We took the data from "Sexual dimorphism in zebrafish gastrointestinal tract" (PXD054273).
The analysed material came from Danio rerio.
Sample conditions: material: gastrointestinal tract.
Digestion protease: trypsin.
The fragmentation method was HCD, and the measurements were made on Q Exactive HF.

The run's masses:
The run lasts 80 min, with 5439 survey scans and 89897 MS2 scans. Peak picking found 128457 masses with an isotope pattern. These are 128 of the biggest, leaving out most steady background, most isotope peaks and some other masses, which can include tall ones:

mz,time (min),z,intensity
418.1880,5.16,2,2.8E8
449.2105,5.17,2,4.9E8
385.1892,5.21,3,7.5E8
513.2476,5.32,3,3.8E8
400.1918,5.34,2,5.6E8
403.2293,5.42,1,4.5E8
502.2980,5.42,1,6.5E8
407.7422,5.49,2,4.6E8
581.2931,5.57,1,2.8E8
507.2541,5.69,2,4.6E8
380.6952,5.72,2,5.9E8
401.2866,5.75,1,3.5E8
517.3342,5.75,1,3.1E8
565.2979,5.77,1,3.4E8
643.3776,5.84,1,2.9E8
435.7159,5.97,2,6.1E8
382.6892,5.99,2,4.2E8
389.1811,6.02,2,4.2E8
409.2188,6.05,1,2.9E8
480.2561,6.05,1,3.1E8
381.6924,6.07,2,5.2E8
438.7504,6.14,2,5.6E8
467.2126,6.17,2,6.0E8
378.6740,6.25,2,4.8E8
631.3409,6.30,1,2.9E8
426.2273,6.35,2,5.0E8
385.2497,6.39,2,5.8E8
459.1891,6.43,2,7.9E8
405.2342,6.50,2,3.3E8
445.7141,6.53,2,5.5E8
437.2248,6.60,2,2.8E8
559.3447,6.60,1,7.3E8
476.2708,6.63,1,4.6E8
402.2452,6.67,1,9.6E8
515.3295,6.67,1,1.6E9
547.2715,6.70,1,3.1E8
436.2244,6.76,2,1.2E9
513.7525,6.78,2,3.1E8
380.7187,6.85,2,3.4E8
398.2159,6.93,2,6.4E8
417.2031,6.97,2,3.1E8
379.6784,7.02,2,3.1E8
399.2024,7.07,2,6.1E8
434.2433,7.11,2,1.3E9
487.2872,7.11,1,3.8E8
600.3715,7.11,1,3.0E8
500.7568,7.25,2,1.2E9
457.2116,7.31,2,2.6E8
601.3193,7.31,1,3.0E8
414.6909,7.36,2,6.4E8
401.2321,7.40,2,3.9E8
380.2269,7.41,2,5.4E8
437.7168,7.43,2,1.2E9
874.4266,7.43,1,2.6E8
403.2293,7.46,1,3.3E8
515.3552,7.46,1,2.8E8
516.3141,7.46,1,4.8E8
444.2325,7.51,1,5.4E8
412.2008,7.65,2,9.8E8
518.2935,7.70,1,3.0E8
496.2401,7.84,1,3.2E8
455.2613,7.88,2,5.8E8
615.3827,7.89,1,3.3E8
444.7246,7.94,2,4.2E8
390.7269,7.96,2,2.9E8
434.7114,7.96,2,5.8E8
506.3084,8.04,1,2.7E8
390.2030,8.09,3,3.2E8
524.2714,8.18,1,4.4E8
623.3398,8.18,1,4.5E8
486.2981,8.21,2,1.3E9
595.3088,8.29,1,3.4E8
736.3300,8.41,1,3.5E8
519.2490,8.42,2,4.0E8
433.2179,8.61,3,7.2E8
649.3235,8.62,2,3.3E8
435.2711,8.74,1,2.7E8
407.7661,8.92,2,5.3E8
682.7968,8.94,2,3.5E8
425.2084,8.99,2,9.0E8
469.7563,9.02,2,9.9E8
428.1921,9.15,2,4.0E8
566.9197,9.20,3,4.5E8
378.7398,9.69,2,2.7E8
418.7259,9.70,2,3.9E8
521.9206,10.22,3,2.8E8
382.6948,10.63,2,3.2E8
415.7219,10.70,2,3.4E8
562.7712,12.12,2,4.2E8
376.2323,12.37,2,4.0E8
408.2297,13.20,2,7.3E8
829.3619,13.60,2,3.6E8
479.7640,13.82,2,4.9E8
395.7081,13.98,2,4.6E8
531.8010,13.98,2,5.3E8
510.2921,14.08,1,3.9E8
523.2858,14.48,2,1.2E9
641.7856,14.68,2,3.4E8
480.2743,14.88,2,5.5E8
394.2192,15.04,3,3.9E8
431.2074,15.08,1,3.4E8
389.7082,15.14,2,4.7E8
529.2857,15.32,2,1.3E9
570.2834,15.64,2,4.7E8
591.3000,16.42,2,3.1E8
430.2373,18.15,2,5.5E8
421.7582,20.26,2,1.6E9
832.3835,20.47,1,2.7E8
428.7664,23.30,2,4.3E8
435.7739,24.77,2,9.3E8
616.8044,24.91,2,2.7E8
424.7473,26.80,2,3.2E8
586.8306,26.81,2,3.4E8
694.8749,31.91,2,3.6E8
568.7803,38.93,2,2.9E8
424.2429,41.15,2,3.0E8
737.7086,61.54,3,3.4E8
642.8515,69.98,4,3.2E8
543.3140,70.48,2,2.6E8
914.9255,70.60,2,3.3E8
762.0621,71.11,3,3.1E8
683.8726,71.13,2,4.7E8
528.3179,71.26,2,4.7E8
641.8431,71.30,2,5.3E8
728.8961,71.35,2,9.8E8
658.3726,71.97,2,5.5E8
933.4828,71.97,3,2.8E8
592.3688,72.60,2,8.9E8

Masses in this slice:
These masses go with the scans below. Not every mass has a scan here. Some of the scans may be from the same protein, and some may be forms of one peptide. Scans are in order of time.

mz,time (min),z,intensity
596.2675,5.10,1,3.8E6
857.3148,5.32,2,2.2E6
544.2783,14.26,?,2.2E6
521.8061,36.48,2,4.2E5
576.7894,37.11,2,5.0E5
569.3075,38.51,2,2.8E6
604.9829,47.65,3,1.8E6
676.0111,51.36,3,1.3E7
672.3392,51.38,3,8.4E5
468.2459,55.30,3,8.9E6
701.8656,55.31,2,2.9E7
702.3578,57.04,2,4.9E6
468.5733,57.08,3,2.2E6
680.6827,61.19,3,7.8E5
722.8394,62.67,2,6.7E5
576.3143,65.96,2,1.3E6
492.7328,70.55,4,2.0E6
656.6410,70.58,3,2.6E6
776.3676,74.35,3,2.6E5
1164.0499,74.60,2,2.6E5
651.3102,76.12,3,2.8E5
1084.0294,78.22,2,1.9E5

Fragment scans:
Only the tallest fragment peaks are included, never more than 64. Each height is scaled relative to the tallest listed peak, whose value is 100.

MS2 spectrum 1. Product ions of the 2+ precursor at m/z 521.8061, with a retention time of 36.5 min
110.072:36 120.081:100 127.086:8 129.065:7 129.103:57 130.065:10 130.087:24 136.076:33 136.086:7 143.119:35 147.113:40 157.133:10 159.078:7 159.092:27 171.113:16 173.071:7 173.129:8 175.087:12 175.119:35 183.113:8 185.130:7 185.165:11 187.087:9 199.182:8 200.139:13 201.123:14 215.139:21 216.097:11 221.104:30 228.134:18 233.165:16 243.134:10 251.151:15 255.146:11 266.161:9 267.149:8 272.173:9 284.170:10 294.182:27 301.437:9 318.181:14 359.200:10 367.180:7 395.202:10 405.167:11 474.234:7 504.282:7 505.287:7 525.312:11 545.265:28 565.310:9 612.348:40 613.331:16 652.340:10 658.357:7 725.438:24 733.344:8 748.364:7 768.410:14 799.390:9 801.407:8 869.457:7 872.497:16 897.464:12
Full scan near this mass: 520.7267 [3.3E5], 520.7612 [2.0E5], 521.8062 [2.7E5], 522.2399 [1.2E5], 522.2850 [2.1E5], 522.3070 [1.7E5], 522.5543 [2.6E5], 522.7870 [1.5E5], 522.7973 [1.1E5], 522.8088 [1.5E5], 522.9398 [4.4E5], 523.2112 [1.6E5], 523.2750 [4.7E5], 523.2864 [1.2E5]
Annotation: 147.11 (y1) | 284.17 (y2) | 525.31 (y5) | 612.35 (y6) | 725.44 (y7) | 872.50 (y8) | 171.11 (b2) | 318.18 (b3) | 129.10 (y1-H2O) | 130.09 (y1-NH3) | 266.16 (y2-H2O) | 267.15 (y2-NH3) | 143.12 (a2) | 110.07 (Imm-H) | 120.08 (Imm-F)
Proposed peptide: GLFLSAVAHK
Reliability: 0.99
Could also be: none in contention

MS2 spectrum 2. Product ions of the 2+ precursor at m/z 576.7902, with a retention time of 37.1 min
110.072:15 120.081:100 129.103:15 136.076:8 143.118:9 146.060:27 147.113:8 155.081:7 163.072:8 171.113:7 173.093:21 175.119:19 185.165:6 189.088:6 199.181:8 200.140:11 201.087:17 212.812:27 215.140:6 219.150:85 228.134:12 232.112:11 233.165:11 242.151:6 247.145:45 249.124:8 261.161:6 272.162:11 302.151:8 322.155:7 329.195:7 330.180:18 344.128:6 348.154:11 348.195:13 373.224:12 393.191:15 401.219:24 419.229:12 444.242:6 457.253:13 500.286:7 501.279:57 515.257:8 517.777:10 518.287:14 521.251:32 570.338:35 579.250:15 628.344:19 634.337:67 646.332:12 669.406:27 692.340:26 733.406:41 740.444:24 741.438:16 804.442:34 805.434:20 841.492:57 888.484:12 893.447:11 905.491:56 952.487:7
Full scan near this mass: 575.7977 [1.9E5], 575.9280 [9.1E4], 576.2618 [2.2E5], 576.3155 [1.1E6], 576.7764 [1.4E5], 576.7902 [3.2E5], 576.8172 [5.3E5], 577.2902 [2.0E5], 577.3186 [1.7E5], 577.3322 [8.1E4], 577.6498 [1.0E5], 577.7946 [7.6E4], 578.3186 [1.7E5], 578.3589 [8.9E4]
Annotation: 175.12 (y1) | 322.16 (y2) | 579.25 (y4) | 692.34 (y5) | 805.43 (y6) | 952.49 (y7) | 201.09 (b2) | 348.15 (b3) | 515.26 (y4-CH4SO) | 628.34 (y5-CH4SO) | 173.09 (a2) | 120.08 (Imm-F)
Proposed peptide: AEFILEQM[Oxidation]R
Reliability: 0.99
Could also be: none in contention
Probably co-isolated: VFTAVLQAM[Oxidation]R (2+), giving 247.15 (b2) | 348.20 (b3) | 393.19 (y3) | 419.23 (b4) | 521.25 (y4) | 634.34 (y5) | 733.41 (y6) | 804.44 (y7) | 905.49 (y8)

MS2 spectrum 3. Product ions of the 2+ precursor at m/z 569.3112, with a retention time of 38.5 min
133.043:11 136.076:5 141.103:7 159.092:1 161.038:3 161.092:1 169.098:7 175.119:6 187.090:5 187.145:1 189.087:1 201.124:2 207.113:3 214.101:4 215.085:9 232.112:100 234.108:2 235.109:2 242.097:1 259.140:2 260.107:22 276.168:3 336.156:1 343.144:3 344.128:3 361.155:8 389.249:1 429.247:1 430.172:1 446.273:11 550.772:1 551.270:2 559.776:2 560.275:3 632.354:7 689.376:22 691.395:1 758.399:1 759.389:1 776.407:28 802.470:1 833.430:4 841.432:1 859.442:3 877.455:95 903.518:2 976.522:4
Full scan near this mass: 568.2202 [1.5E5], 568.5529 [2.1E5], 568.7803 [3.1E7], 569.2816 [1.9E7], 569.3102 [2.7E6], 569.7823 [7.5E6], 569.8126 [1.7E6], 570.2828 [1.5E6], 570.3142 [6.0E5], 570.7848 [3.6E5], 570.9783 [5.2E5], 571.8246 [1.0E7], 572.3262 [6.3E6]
Annotation: 802.47 (y7) | 903.52 (y8) | 235.11 (b2) | 336.16 (b3) | 207.11 (a2) | 136.08 (Imm-Y)
Proposed peptide: YATLVEDAKK
Reliability: 0.90
Could also be: none in contention
Probably co-isolated: C[Carbamidomethyl]VTSGWGLTR (2+), giving 175.12 (y1) | 260.11 (b2) | 276.17 (y2) | 361.16 (b3) | 389.25 (y3) | 446.27 (y4) | 632.35 (y5) | 689.38 (y6) | 776.41 (y7) | 877.46 (y8) | 976.52 (y9)

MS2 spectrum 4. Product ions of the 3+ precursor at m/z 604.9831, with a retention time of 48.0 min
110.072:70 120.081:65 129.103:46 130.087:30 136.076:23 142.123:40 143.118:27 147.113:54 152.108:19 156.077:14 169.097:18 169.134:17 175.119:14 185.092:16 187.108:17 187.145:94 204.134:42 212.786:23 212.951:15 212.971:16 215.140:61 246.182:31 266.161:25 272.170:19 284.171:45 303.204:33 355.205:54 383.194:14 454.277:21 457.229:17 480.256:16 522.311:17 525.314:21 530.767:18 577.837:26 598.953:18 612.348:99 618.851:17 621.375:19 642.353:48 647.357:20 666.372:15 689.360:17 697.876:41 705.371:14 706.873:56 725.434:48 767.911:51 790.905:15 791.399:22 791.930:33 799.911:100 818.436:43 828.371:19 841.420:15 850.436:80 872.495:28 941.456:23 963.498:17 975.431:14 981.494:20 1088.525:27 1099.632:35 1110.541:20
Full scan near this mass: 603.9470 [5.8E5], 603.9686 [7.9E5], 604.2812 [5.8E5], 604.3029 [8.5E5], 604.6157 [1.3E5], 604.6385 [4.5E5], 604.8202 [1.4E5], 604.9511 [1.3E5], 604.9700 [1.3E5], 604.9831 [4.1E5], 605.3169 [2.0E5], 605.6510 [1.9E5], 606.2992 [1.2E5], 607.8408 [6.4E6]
Against scan 1, the neutral mass is about 770.33 Da heavier. Recurring here: scan 1's y1, y2, y5, y6, y7 and y8. Moved by the same mass: that scan's b2 to 941.46 (b10 here), b3 to 1088.53 (b11 here).
Annotation: 147.11 (y1) | 284.17 (y2) | 355.21 (y3) | 454.28 (y4) | 525.31 (y5) | 612.35 (y6) | 725.43 (y7) | 872.50 (y8) | 1099.63 (y11) | 618.85 (y12++) | 647.36 (y13++) | 697.88 (y14++) | 799.91 (y16++) | 850.44 (y17++) | 215.14 (b2) | 828.37 (b9) | 941.46 (b10) | 1088.53 (b11) | 129.10 (y1-H2O) | 130.09 (y1-NH3) | 266.16 (y2-H2O) | 689.36 (y14-NH3++) | 767.91 (y16-CH4SO++) | 790.91 (y16-H2O++) | 791.40 (y16-NH3++) | 818.44 (y17-CH4SO++) | 841.42 (y17-H2O++) | 187.15 (a2) | 110.07 (Imm-H) | 120.08 (Imm-F)
Proposed peptide: LTGM[Oxidation]TGHGGLFLSAVAHK
Reliability: 0.99
Could also be: none in contention

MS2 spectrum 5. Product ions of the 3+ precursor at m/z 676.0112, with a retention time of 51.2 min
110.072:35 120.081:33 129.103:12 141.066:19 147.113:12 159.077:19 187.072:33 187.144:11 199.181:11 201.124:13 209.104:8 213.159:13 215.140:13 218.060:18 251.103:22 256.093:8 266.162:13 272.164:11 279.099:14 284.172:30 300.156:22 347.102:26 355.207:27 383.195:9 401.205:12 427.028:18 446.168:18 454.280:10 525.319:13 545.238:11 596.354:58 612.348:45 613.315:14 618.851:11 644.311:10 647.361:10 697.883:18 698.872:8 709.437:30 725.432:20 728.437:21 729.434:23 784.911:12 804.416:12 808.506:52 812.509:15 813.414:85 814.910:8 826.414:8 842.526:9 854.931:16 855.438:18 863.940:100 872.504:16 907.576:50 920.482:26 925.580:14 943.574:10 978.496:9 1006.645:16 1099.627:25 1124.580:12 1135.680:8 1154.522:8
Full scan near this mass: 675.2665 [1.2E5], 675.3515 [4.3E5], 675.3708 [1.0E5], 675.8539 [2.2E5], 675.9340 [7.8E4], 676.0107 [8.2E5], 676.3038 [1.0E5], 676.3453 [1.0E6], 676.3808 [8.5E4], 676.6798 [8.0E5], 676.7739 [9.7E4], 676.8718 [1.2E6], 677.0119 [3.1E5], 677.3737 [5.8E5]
Annotation: none made
Proposed peptide: not identified

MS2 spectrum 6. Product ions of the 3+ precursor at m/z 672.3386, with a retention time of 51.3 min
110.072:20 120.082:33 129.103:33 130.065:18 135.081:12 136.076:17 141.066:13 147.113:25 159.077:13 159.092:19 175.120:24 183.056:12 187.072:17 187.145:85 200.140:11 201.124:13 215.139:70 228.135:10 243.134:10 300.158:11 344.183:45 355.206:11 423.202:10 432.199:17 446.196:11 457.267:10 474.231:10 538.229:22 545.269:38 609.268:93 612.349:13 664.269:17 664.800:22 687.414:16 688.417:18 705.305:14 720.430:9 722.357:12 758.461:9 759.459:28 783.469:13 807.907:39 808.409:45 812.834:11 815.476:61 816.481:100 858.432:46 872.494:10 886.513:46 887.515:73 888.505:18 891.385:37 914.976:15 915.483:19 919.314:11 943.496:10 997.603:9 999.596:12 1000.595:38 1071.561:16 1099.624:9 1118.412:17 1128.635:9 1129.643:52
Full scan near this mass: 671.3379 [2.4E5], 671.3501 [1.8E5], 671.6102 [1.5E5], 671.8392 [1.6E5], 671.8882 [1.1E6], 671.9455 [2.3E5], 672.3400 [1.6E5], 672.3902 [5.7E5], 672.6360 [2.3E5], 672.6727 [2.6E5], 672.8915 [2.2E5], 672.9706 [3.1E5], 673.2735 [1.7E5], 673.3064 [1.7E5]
Annotation: 147.11 (y1) | 355.21 (y3) | 612.35 (y6) | 872.49 (y8) | 1099.62 (y11) | 807.91 (y16++) | 858.43 (y17++) | 914.98 (y18++) | 187.07 (b2) | 300.16 (b3) | 129.10 (y1-H2O) | 159.08 (a2) | 110.07 (Imm-H) | 120.08 (Imm-F) | 808.41 (y16++ 13C) | 915.48 (y18++ 13C)
Proposed peptide: ADLTGM[Dioxidation]TGHGGLFLSAVAHK
Reliability: 0.35
Could also be: none in contention

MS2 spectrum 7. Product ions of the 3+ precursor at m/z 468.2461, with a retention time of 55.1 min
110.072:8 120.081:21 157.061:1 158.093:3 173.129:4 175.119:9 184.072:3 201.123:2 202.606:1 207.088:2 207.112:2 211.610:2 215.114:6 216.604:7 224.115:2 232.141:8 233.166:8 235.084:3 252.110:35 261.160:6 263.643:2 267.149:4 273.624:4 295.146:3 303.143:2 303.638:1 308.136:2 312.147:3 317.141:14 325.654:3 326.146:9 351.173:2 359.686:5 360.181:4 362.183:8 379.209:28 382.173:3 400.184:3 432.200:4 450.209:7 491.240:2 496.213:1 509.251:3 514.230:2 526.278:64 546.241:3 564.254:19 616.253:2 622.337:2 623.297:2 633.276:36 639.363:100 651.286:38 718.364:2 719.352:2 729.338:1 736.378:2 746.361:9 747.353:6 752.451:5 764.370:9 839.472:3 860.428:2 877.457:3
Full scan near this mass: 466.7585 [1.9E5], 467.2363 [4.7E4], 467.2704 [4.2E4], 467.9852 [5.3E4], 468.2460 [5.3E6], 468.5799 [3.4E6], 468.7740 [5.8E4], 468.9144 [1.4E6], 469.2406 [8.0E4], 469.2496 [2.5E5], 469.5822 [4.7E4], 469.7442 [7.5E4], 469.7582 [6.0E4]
Annotation: 175.12 (y1) | 232.14 (y2) | 379.21 (y3) | 526.28 (y4) | 263.64 (y4++) | 639.36 (y5) | 752.45 (y6) | 839.47 (y7) | 252.11 (b2) | 450.21 (b4) | 564.25 (b5) | 651.29 (b6) | 326.15 (b6++) | 764.37 (b7) | 877.46 (b8) | 158.09 (y1-NH3) | 215.11 (y2-NH3) | 362.18 (y3-NH3) | 509.25 (y4-NH3) | 622.34 (y5-NH3) | 235.08 (b2-NH3) | 432.20 (b4-H2O) | 216.60 (b4-H2O++) | 546.24 (b5-H2O) | 273.62 (b5-H2O++) | 633.28 (b6-H2O) | 317.14 (b6-H2O++) | 746.36 (b7-H2O) | 860.43 (b8-NH3) | 224.12 (a2) | 736.38 (a7) | 173.13 (int. SI-CO) | 201.12 (int. SI) | 233.17 (int. LF-CO) | 261.16 (int. LF) | 267.15 (int. FF-CO) | 295.15 (int. FF) | 400.18 (int. PTNS) | 110.07 (Imm-H) | 120.08 (Imm-F)
Proposed peptide: HNPTNSILFFGR
Reliability: 0.99
Could also be: none in contention

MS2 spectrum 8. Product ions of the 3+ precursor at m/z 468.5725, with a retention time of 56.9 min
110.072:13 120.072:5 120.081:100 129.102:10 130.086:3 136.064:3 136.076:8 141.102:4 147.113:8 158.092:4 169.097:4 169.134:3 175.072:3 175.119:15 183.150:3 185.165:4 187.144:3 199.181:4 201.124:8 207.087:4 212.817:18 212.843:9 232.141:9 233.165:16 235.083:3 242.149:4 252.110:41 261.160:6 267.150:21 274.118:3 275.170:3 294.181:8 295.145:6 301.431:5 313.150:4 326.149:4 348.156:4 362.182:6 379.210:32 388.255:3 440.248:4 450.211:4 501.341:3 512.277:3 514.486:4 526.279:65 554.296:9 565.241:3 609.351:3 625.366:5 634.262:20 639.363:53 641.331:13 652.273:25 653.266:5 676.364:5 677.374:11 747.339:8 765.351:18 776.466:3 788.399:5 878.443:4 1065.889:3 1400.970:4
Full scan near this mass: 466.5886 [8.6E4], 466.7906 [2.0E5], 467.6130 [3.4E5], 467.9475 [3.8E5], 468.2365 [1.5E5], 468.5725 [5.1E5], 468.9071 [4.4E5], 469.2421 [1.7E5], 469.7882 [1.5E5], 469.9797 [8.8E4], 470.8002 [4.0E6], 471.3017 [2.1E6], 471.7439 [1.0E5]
Relative to scan 7, the neutral mass is about 0.98 Da heavier. Shared peaks include that scan's b2, b4, y1, y2, y3, y4 and y5. Shifted by that mass: scan 7's b5 to 565.24, b6 to 652.27, b7 to 765.35, b8 to 878.44.
Annotation: 175.12 (y1) | 232.14 (y2) | 379.21 (y3) | 526.28 (y4) | 639.36 (y5) | 252.11 (b2) | 450.21 (b4) | 565.24 (b5) | 652.27 (b6) | 765.35 (b7) | 878.44 (b8) | 158.09 (y1-NH3) | 362.18 (y3-NH3) | 235.08 (b2-NH3) | 274.12 (b5-H2O++) | 634.26 (b6-H2O) | 747.34 (b7-H2O) | 201.12 (int. SI) | 233.17 (int. LF-CO) | 261.16 (int. LF) | 267.15 (int. FF-CO) | 295.15 (int. FF) | 313.15 (int. NPT) | 110.07 (Imm-H) | 120.08 (Imm-F)
Proposed peptide: HNPTN[Deamidated]SILFFGR
Reliability: 0.99
Could also be: none in contention

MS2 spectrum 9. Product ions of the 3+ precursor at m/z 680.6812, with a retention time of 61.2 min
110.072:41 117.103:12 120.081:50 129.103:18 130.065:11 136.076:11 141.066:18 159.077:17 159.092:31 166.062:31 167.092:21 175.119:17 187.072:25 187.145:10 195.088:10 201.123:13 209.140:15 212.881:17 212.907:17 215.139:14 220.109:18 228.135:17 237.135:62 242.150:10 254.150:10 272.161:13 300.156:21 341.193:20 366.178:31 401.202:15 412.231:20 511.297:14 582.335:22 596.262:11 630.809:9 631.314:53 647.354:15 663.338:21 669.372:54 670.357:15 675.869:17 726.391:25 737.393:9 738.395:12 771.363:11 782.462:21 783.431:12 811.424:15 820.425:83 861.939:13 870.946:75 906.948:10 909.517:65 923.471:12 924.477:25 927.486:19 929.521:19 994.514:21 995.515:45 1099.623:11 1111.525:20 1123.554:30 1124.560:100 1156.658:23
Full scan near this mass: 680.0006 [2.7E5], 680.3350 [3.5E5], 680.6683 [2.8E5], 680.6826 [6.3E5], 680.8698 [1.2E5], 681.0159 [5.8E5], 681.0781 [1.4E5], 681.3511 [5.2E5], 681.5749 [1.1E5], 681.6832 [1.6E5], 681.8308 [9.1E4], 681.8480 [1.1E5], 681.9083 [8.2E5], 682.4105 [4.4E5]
Annotation: 341.19 (y2) | 412.23 (y3) | 511.30 (y4) | 582.34 (y5) | 669.37 (y6) | 782.46 (y7) | 929.52 (y8) | 1099.62 (y10) | 1156.66 (y11) | 647.35 (y12++) | 675.87 (y13++) | 726.39 (y14++) | 820.43 (y16++) | 870.95 (y17++) | 927.49 (y18++) | 187.07 (b2) | 300.16 (b3) | 401.20 (b4) | 1111.53 (b12) | 129.10 (y1-H2O) | 811.42 (y16-H2O++) | 861.94 (y17-H2O++) | 159.08 (a2) | 272.16 (a3) | 167.09 (int. GH-CO) | 187.15 (int. LT-CO) | 195.09 (int. GH) | 201.12 (int. LS) | 215.14 (int. LT) | 228.14 (int. GGL) | 242.15 (int. AVA) | 110.07 (Imm-H) | 120.08 (Imm-F)
Proposed peptide: ADLTGMTGHGGLFLSAVAH[Carbamidomethyl]K
Reliability: 0.75
Could also be: none in contention

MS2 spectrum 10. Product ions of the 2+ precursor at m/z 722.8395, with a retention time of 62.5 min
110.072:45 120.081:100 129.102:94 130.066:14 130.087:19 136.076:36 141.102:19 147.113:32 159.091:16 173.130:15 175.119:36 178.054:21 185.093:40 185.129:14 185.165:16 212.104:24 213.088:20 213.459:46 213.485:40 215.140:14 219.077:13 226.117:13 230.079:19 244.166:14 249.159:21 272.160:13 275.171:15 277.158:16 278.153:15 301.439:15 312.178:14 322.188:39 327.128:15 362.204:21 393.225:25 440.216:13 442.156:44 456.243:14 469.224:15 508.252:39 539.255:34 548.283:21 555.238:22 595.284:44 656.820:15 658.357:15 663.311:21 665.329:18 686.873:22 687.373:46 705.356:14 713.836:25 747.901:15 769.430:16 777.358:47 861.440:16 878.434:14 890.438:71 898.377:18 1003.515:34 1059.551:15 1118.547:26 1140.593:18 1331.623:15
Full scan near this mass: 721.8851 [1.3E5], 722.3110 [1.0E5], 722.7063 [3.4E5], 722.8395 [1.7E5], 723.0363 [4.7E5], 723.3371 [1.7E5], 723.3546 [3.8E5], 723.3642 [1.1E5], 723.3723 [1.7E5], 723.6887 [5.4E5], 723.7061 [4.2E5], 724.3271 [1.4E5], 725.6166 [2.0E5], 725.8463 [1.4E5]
Annotation: 147.11 (y1) | 275.17 (y2) | 362.20 (y3) | 548.28 (y4) | 663.31 (y5) | 777.36 (y6) | 890.44 (y7) | 1003.52 (y8) | 1118.55 (y9) | 665.33 (y11++) | 213.09 (b2) | 327.13 (b3) | 442.16 (b4) | 555.24 (b5) | 129.10 (y1-H2O) | 130.09 (y1-NH3) | 656.82 (y11-NH3++) | 185.09 (a2) | 713.84 (precursor-H2O++) | 440.22 (int. PNDL) | 456.24 (int. NDLL) | 159.09 (Imm-W)
Proposed peptide: DPNDLLNDWSQK
Reliability: 0.99
Could also be: none in contention

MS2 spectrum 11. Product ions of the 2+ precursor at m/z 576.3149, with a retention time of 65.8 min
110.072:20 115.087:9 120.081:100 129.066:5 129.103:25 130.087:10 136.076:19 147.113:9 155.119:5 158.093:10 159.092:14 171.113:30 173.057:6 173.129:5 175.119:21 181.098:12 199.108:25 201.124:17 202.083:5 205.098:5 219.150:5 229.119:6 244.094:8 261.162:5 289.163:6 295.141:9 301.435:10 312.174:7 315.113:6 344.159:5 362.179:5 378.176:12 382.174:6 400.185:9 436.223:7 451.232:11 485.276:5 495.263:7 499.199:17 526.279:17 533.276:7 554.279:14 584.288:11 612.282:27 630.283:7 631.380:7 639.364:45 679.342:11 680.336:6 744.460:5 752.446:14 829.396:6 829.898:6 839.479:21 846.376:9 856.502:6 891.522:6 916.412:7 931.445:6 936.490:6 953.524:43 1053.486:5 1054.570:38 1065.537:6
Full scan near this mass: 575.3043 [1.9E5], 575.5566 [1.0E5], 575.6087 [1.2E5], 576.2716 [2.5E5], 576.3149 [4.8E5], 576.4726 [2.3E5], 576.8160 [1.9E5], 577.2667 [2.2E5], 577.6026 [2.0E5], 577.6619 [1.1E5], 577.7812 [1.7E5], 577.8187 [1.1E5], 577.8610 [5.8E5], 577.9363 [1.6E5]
Compared with scan 7, the neutral mass is about 251.10 Da lighter. The peaks in common include scan 7's y1, y4, y5, y6 and y7. Moved by the same mass: scan 7's b4 to 199.11 (b2 here), b6 to 400.19 (b4 here).
Annotation: 175.12 (y1) | 526.28 (y4) | 639.36 (y5) | 752.45 (y6) | 839.48 (y7) | 953.52 (y8) | 1054.57 (y9) | 199.11 (b2) | 400.19 (b4) | 158.09 (y1-NH3) | 936.49 (y8-NH3) | 181.10 (b2-H2O) | 295.14 (b3-H2O) | 382.17 (b4-H2O) | 171.11 (a2) | 173.13 (int. SI-CO) | 201.12 (int. SI) | 202.08 (int. NS) | 205.10 (int. FG) | 261.16 (int. LF) | 120.08 (Imm-F)
Proposed peptide: PTNSILFFGR
Reliability: 0.99
Could also be: none in contention

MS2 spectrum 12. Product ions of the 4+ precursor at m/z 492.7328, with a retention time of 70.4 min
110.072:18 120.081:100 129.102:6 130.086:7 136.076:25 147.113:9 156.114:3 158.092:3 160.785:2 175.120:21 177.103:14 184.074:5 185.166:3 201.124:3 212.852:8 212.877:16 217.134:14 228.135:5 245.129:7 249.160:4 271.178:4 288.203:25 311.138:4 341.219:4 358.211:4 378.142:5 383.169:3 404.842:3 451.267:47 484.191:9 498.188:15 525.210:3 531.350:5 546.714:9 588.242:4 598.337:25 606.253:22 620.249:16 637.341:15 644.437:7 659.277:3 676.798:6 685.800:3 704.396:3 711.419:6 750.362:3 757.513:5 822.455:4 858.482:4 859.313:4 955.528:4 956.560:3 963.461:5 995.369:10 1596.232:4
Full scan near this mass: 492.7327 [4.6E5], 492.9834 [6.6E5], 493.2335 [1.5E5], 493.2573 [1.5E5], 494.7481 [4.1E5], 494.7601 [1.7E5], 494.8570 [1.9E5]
Annotation: 175.12 (y1) | 288.20 (y2) | 451.27 (y3) | 598.34 (y4) | 711.42 (y5) | 858.48 (y6) | 955.53 (y7) | 685.80 (b11++) | 158.09 (y1-NH3) | 271.18 (y2-NH3) | 378.14 (b3-H2O) | 525.21 (b4-H2O) | 995.37 (b8-H2O) | 498.19 (b8-H2O++) | 546.71 (b9-H2O++) | 620.25 (b10-H2O++) | 676.80 (b11-H2O++) | 217.13 (int. PF-CO) | 245.13 (int. PF) | 311.14 (int. FY) | 358.21 (int. PFL) | 110.07 (Imm-H) | 120.08 (Imm-F) | 136.08 (Imm-Y)
Proposed peptide: EEHFM[Oxidation]ADHPFLFYIR
Reliability: 0.99
Could also be: none in contention

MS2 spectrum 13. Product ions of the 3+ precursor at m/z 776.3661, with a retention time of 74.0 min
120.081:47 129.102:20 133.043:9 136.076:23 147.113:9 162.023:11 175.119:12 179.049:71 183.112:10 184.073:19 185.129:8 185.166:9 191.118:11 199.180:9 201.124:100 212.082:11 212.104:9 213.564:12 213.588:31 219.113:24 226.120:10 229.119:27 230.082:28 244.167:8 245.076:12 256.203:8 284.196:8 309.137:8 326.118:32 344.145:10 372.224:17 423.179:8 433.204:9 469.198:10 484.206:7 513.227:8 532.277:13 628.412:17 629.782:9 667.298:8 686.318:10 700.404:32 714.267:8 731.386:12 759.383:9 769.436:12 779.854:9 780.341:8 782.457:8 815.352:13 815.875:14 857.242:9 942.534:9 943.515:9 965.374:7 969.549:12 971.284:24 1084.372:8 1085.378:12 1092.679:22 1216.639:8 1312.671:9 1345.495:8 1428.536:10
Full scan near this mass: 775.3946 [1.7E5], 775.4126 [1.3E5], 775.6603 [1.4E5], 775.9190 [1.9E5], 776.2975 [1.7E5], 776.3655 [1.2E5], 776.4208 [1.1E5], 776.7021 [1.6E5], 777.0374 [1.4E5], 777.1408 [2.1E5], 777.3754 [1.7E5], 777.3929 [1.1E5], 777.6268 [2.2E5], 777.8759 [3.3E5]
Annotation: 179.05 (y1) | 326.12 (y2) | 219.11 (b2) | 433.20 (b4) | 532.28 (b5) | 191.12 (a2) | 284.20 (int. AIV) | 120.08 (Imm-F) | 133.04 (Imm-C(cam))
Proposed peptide: AFVDVNEEGTEAAAATAAIVAFC[Carbamidomethyl]
Reliability: 0.60
Could also be: none in contention

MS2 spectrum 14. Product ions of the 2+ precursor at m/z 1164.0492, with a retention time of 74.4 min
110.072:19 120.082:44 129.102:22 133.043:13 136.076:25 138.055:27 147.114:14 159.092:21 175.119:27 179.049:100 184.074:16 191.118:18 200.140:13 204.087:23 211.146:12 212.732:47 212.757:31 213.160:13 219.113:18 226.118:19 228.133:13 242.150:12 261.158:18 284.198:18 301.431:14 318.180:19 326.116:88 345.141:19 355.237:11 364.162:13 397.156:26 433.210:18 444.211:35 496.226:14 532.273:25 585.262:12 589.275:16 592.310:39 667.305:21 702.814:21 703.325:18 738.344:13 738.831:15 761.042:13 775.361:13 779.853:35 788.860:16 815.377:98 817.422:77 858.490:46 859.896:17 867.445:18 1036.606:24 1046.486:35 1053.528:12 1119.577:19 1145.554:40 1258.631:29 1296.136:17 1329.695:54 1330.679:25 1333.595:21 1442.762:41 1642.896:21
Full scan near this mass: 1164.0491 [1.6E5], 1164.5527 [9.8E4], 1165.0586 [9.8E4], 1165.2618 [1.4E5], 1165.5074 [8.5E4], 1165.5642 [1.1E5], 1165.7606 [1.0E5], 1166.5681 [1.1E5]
Annotation: 179.05 (y1) | 326.12 (y2) | 397.16 (y3) | 496.23 (y4) | 219.11 (b2) | 318.18 (b3) | 433.21 (b4) | 532.27 (b5) | 775.36 (b7) | 1333.60 (b13) | 191.12 (a2) | 284.20 (int. AIV) | 355.24 (int. AAIV) | 120.08 (Imm-F) | 133.04 (Imm-C(cam))
Proposed peptide: AFVDVNEEGTEAAAATAAIVAFC[Carbamidomethyl]
Reliability: 0.90
Could also be: none in contention

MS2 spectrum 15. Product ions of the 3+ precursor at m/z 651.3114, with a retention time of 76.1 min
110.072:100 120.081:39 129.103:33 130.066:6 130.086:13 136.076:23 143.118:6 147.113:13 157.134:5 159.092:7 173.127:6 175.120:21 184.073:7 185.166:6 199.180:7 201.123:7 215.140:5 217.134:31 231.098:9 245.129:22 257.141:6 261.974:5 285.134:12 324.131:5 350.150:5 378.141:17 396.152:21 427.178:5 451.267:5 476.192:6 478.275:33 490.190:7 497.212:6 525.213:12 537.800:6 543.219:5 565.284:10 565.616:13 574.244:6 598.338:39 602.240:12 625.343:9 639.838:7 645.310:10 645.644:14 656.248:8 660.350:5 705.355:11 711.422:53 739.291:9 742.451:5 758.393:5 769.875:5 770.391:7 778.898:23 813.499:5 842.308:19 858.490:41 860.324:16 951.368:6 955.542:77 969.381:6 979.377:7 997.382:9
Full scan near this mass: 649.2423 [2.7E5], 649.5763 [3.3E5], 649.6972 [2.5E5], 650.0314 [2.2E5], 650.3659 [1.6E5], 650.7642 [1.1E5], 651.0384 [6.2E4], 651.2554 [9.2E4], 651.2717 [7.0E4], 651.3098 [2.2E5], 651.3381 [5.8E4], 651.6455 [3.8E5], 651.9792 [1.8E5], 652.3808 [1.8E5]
Relative to scan 12, this peptide measures about 15.99 Da lighter. Recurring here: that scan's y1, y3, y4, y5, y6 and y7.
Annotation: 175.12 (y1) | 451.27 (y3) | 598.34 (y4) | 711.42 (y5) | 858.49 (y6) | 955.54 (y7) | 478.28 (y7++) | 639.84 (y10++) | 705.36 (y11++) | 778.90 (y12++) | 565.28 (y13+++) | 396.15 (b3) | 543.22 (b4) | 860.32 (b7) | 997.38 (b8) | 769.88 (y12-H2O++) | 770.39 (y12-NH3++) | 378.14 (b3-H2O) | 525.21 (b4-H2O) | 656.25 (b5-H2O) | 842.31 (b7-H2O) | 979.38 (b8-H2O) | 490.19 (b8-H2O++) | 231.10 (a2) | 645.31 (precursor-H2O+++) | 645.64 (precursor-NH3+++) | 217.13 (int. PF-CO) | 245.13 (int. PF) | 257.14 (int. HF-CO) | 285.13 (int. HF) | 324.13 (int. ADH) | 497.21 (int. DHPF) | 110.07 (Imm-H) | 120.08 (Imm-F) | 136.08 (Imm-Y) | 565.62 (y13+++ 13C)
Proposed peptide: EEHFMADHPFLFYIR
Reliability: 0.99
Could also be: none in contention

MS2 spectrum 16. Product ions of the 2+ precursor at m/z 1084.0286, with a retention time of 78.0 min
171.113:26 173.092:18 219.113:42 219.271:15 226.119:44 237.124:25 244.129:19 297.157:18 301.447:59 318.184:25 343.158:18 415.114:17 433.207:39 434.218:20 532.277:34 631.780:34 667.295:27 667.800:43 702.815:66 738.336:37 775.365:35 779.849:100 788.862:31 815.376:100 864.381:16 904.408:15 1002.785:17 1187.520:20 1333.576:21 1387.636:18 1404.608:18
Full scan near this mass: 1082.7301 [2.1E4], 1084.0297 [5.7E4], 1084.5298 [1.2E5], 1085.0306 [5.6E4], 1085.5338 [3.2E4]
Compared with scan 14, the neutral mass is about 160.04 Da lighter. The peaks in common include that scan's b2, b3, b4, b5, b7 and b13.
Annotation: 237.12 (y2) | 219.11 (b2) | 318.18 (b3) | 433.21 (b4) | 532.28 (b5) | 775.37 (b7) | 904.41 (b8) | 1333.58 (b13) | 1404.61 (b14) | 226.12 (int. AAT-H2O) | 244.13 (int. AAT)
Proposed peptide: AFVDVNEEGTEAAAATAAIVAF
Reliability: 0.90
Could also be: none in contention

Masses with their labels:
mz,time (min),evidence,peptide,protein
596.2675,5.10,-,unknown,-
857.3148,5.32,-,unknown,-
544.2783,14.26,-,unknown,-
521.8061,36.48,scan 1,GLFLSAVAHK,serpinb1
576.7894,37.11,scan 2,AEFILEQM[Oxidation]R,psmd12
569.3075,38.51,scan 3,YATLVEDAKK,cngk
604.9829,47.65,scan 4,LTGM[Oxidation]TGHGGLFLSAVAHK,serpinb1
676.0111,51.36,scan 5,unknown,-
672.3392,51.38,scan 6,ADLTGM[Dioxidation]TGHGGLFLSAVAHK (only a guess),"serpinb1, if the peptide is right"
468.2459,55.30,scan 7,HNPTNSILFFGR,serpinb1
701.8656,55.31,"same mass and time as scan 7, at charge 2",HNPTNSILFFGR,serpinb1
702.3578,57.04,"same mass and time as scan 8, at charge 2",HNPTN[Deamidated]SILFFGR,serpinb1
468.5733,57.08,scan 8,HNPTN[Deamidated]SILFFGR,serpinb1
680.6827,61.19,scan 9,ADLTGMTGHGGLFLSAVAH[Carbamidomethyl]K (uncertain),"serpinb1, if the peptide is right"
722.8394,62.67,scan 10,DPNDLLNDWSQK,psmd12
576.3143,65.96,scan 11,PTNSILFFGR,serpinb1
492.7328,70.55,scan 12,EEHFM[Oxidation]ADHPFLFYIR,serpinb1
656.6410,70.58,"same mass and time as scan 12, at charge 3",EEHFM[Oxidation]ADHPFLFYIR,serpinb1
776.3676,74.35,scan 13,AFVDVNEEGTEAAAATAAIVAFC[Carbamidomethyl] (uncertain),"serpinb1, if the peptide is right"
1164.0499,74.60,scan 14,AFVDVNEEGTEAAAATAAIVAFC[Carbamidomethyl],serpinb1
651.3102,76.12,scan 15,EEHFMADHPFLFYIR,serpinb1
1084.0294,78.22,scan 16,AFVDVNEEGTEAAAATAAIVAF,serpinb1

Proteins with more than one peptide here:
- Scans 1, 4, 7, 8, 11, 12, 14, 15 and 16: 7 peptides of Leukocyte elastase inhibitor isoform X1 (serpinb1, A0AC58I2K6). These scans cover residues 305-345 and 349-375 of its 380 residues. Scans 6, 9 and 13 may belong here too.
- Scans 2 and 10: 2 peptides of 26S proteasome non-ATPase regulatory subunit 12 (psmd12, Q8AW07). These scans cover residues 183-191 and 420-431 of its 456 residues.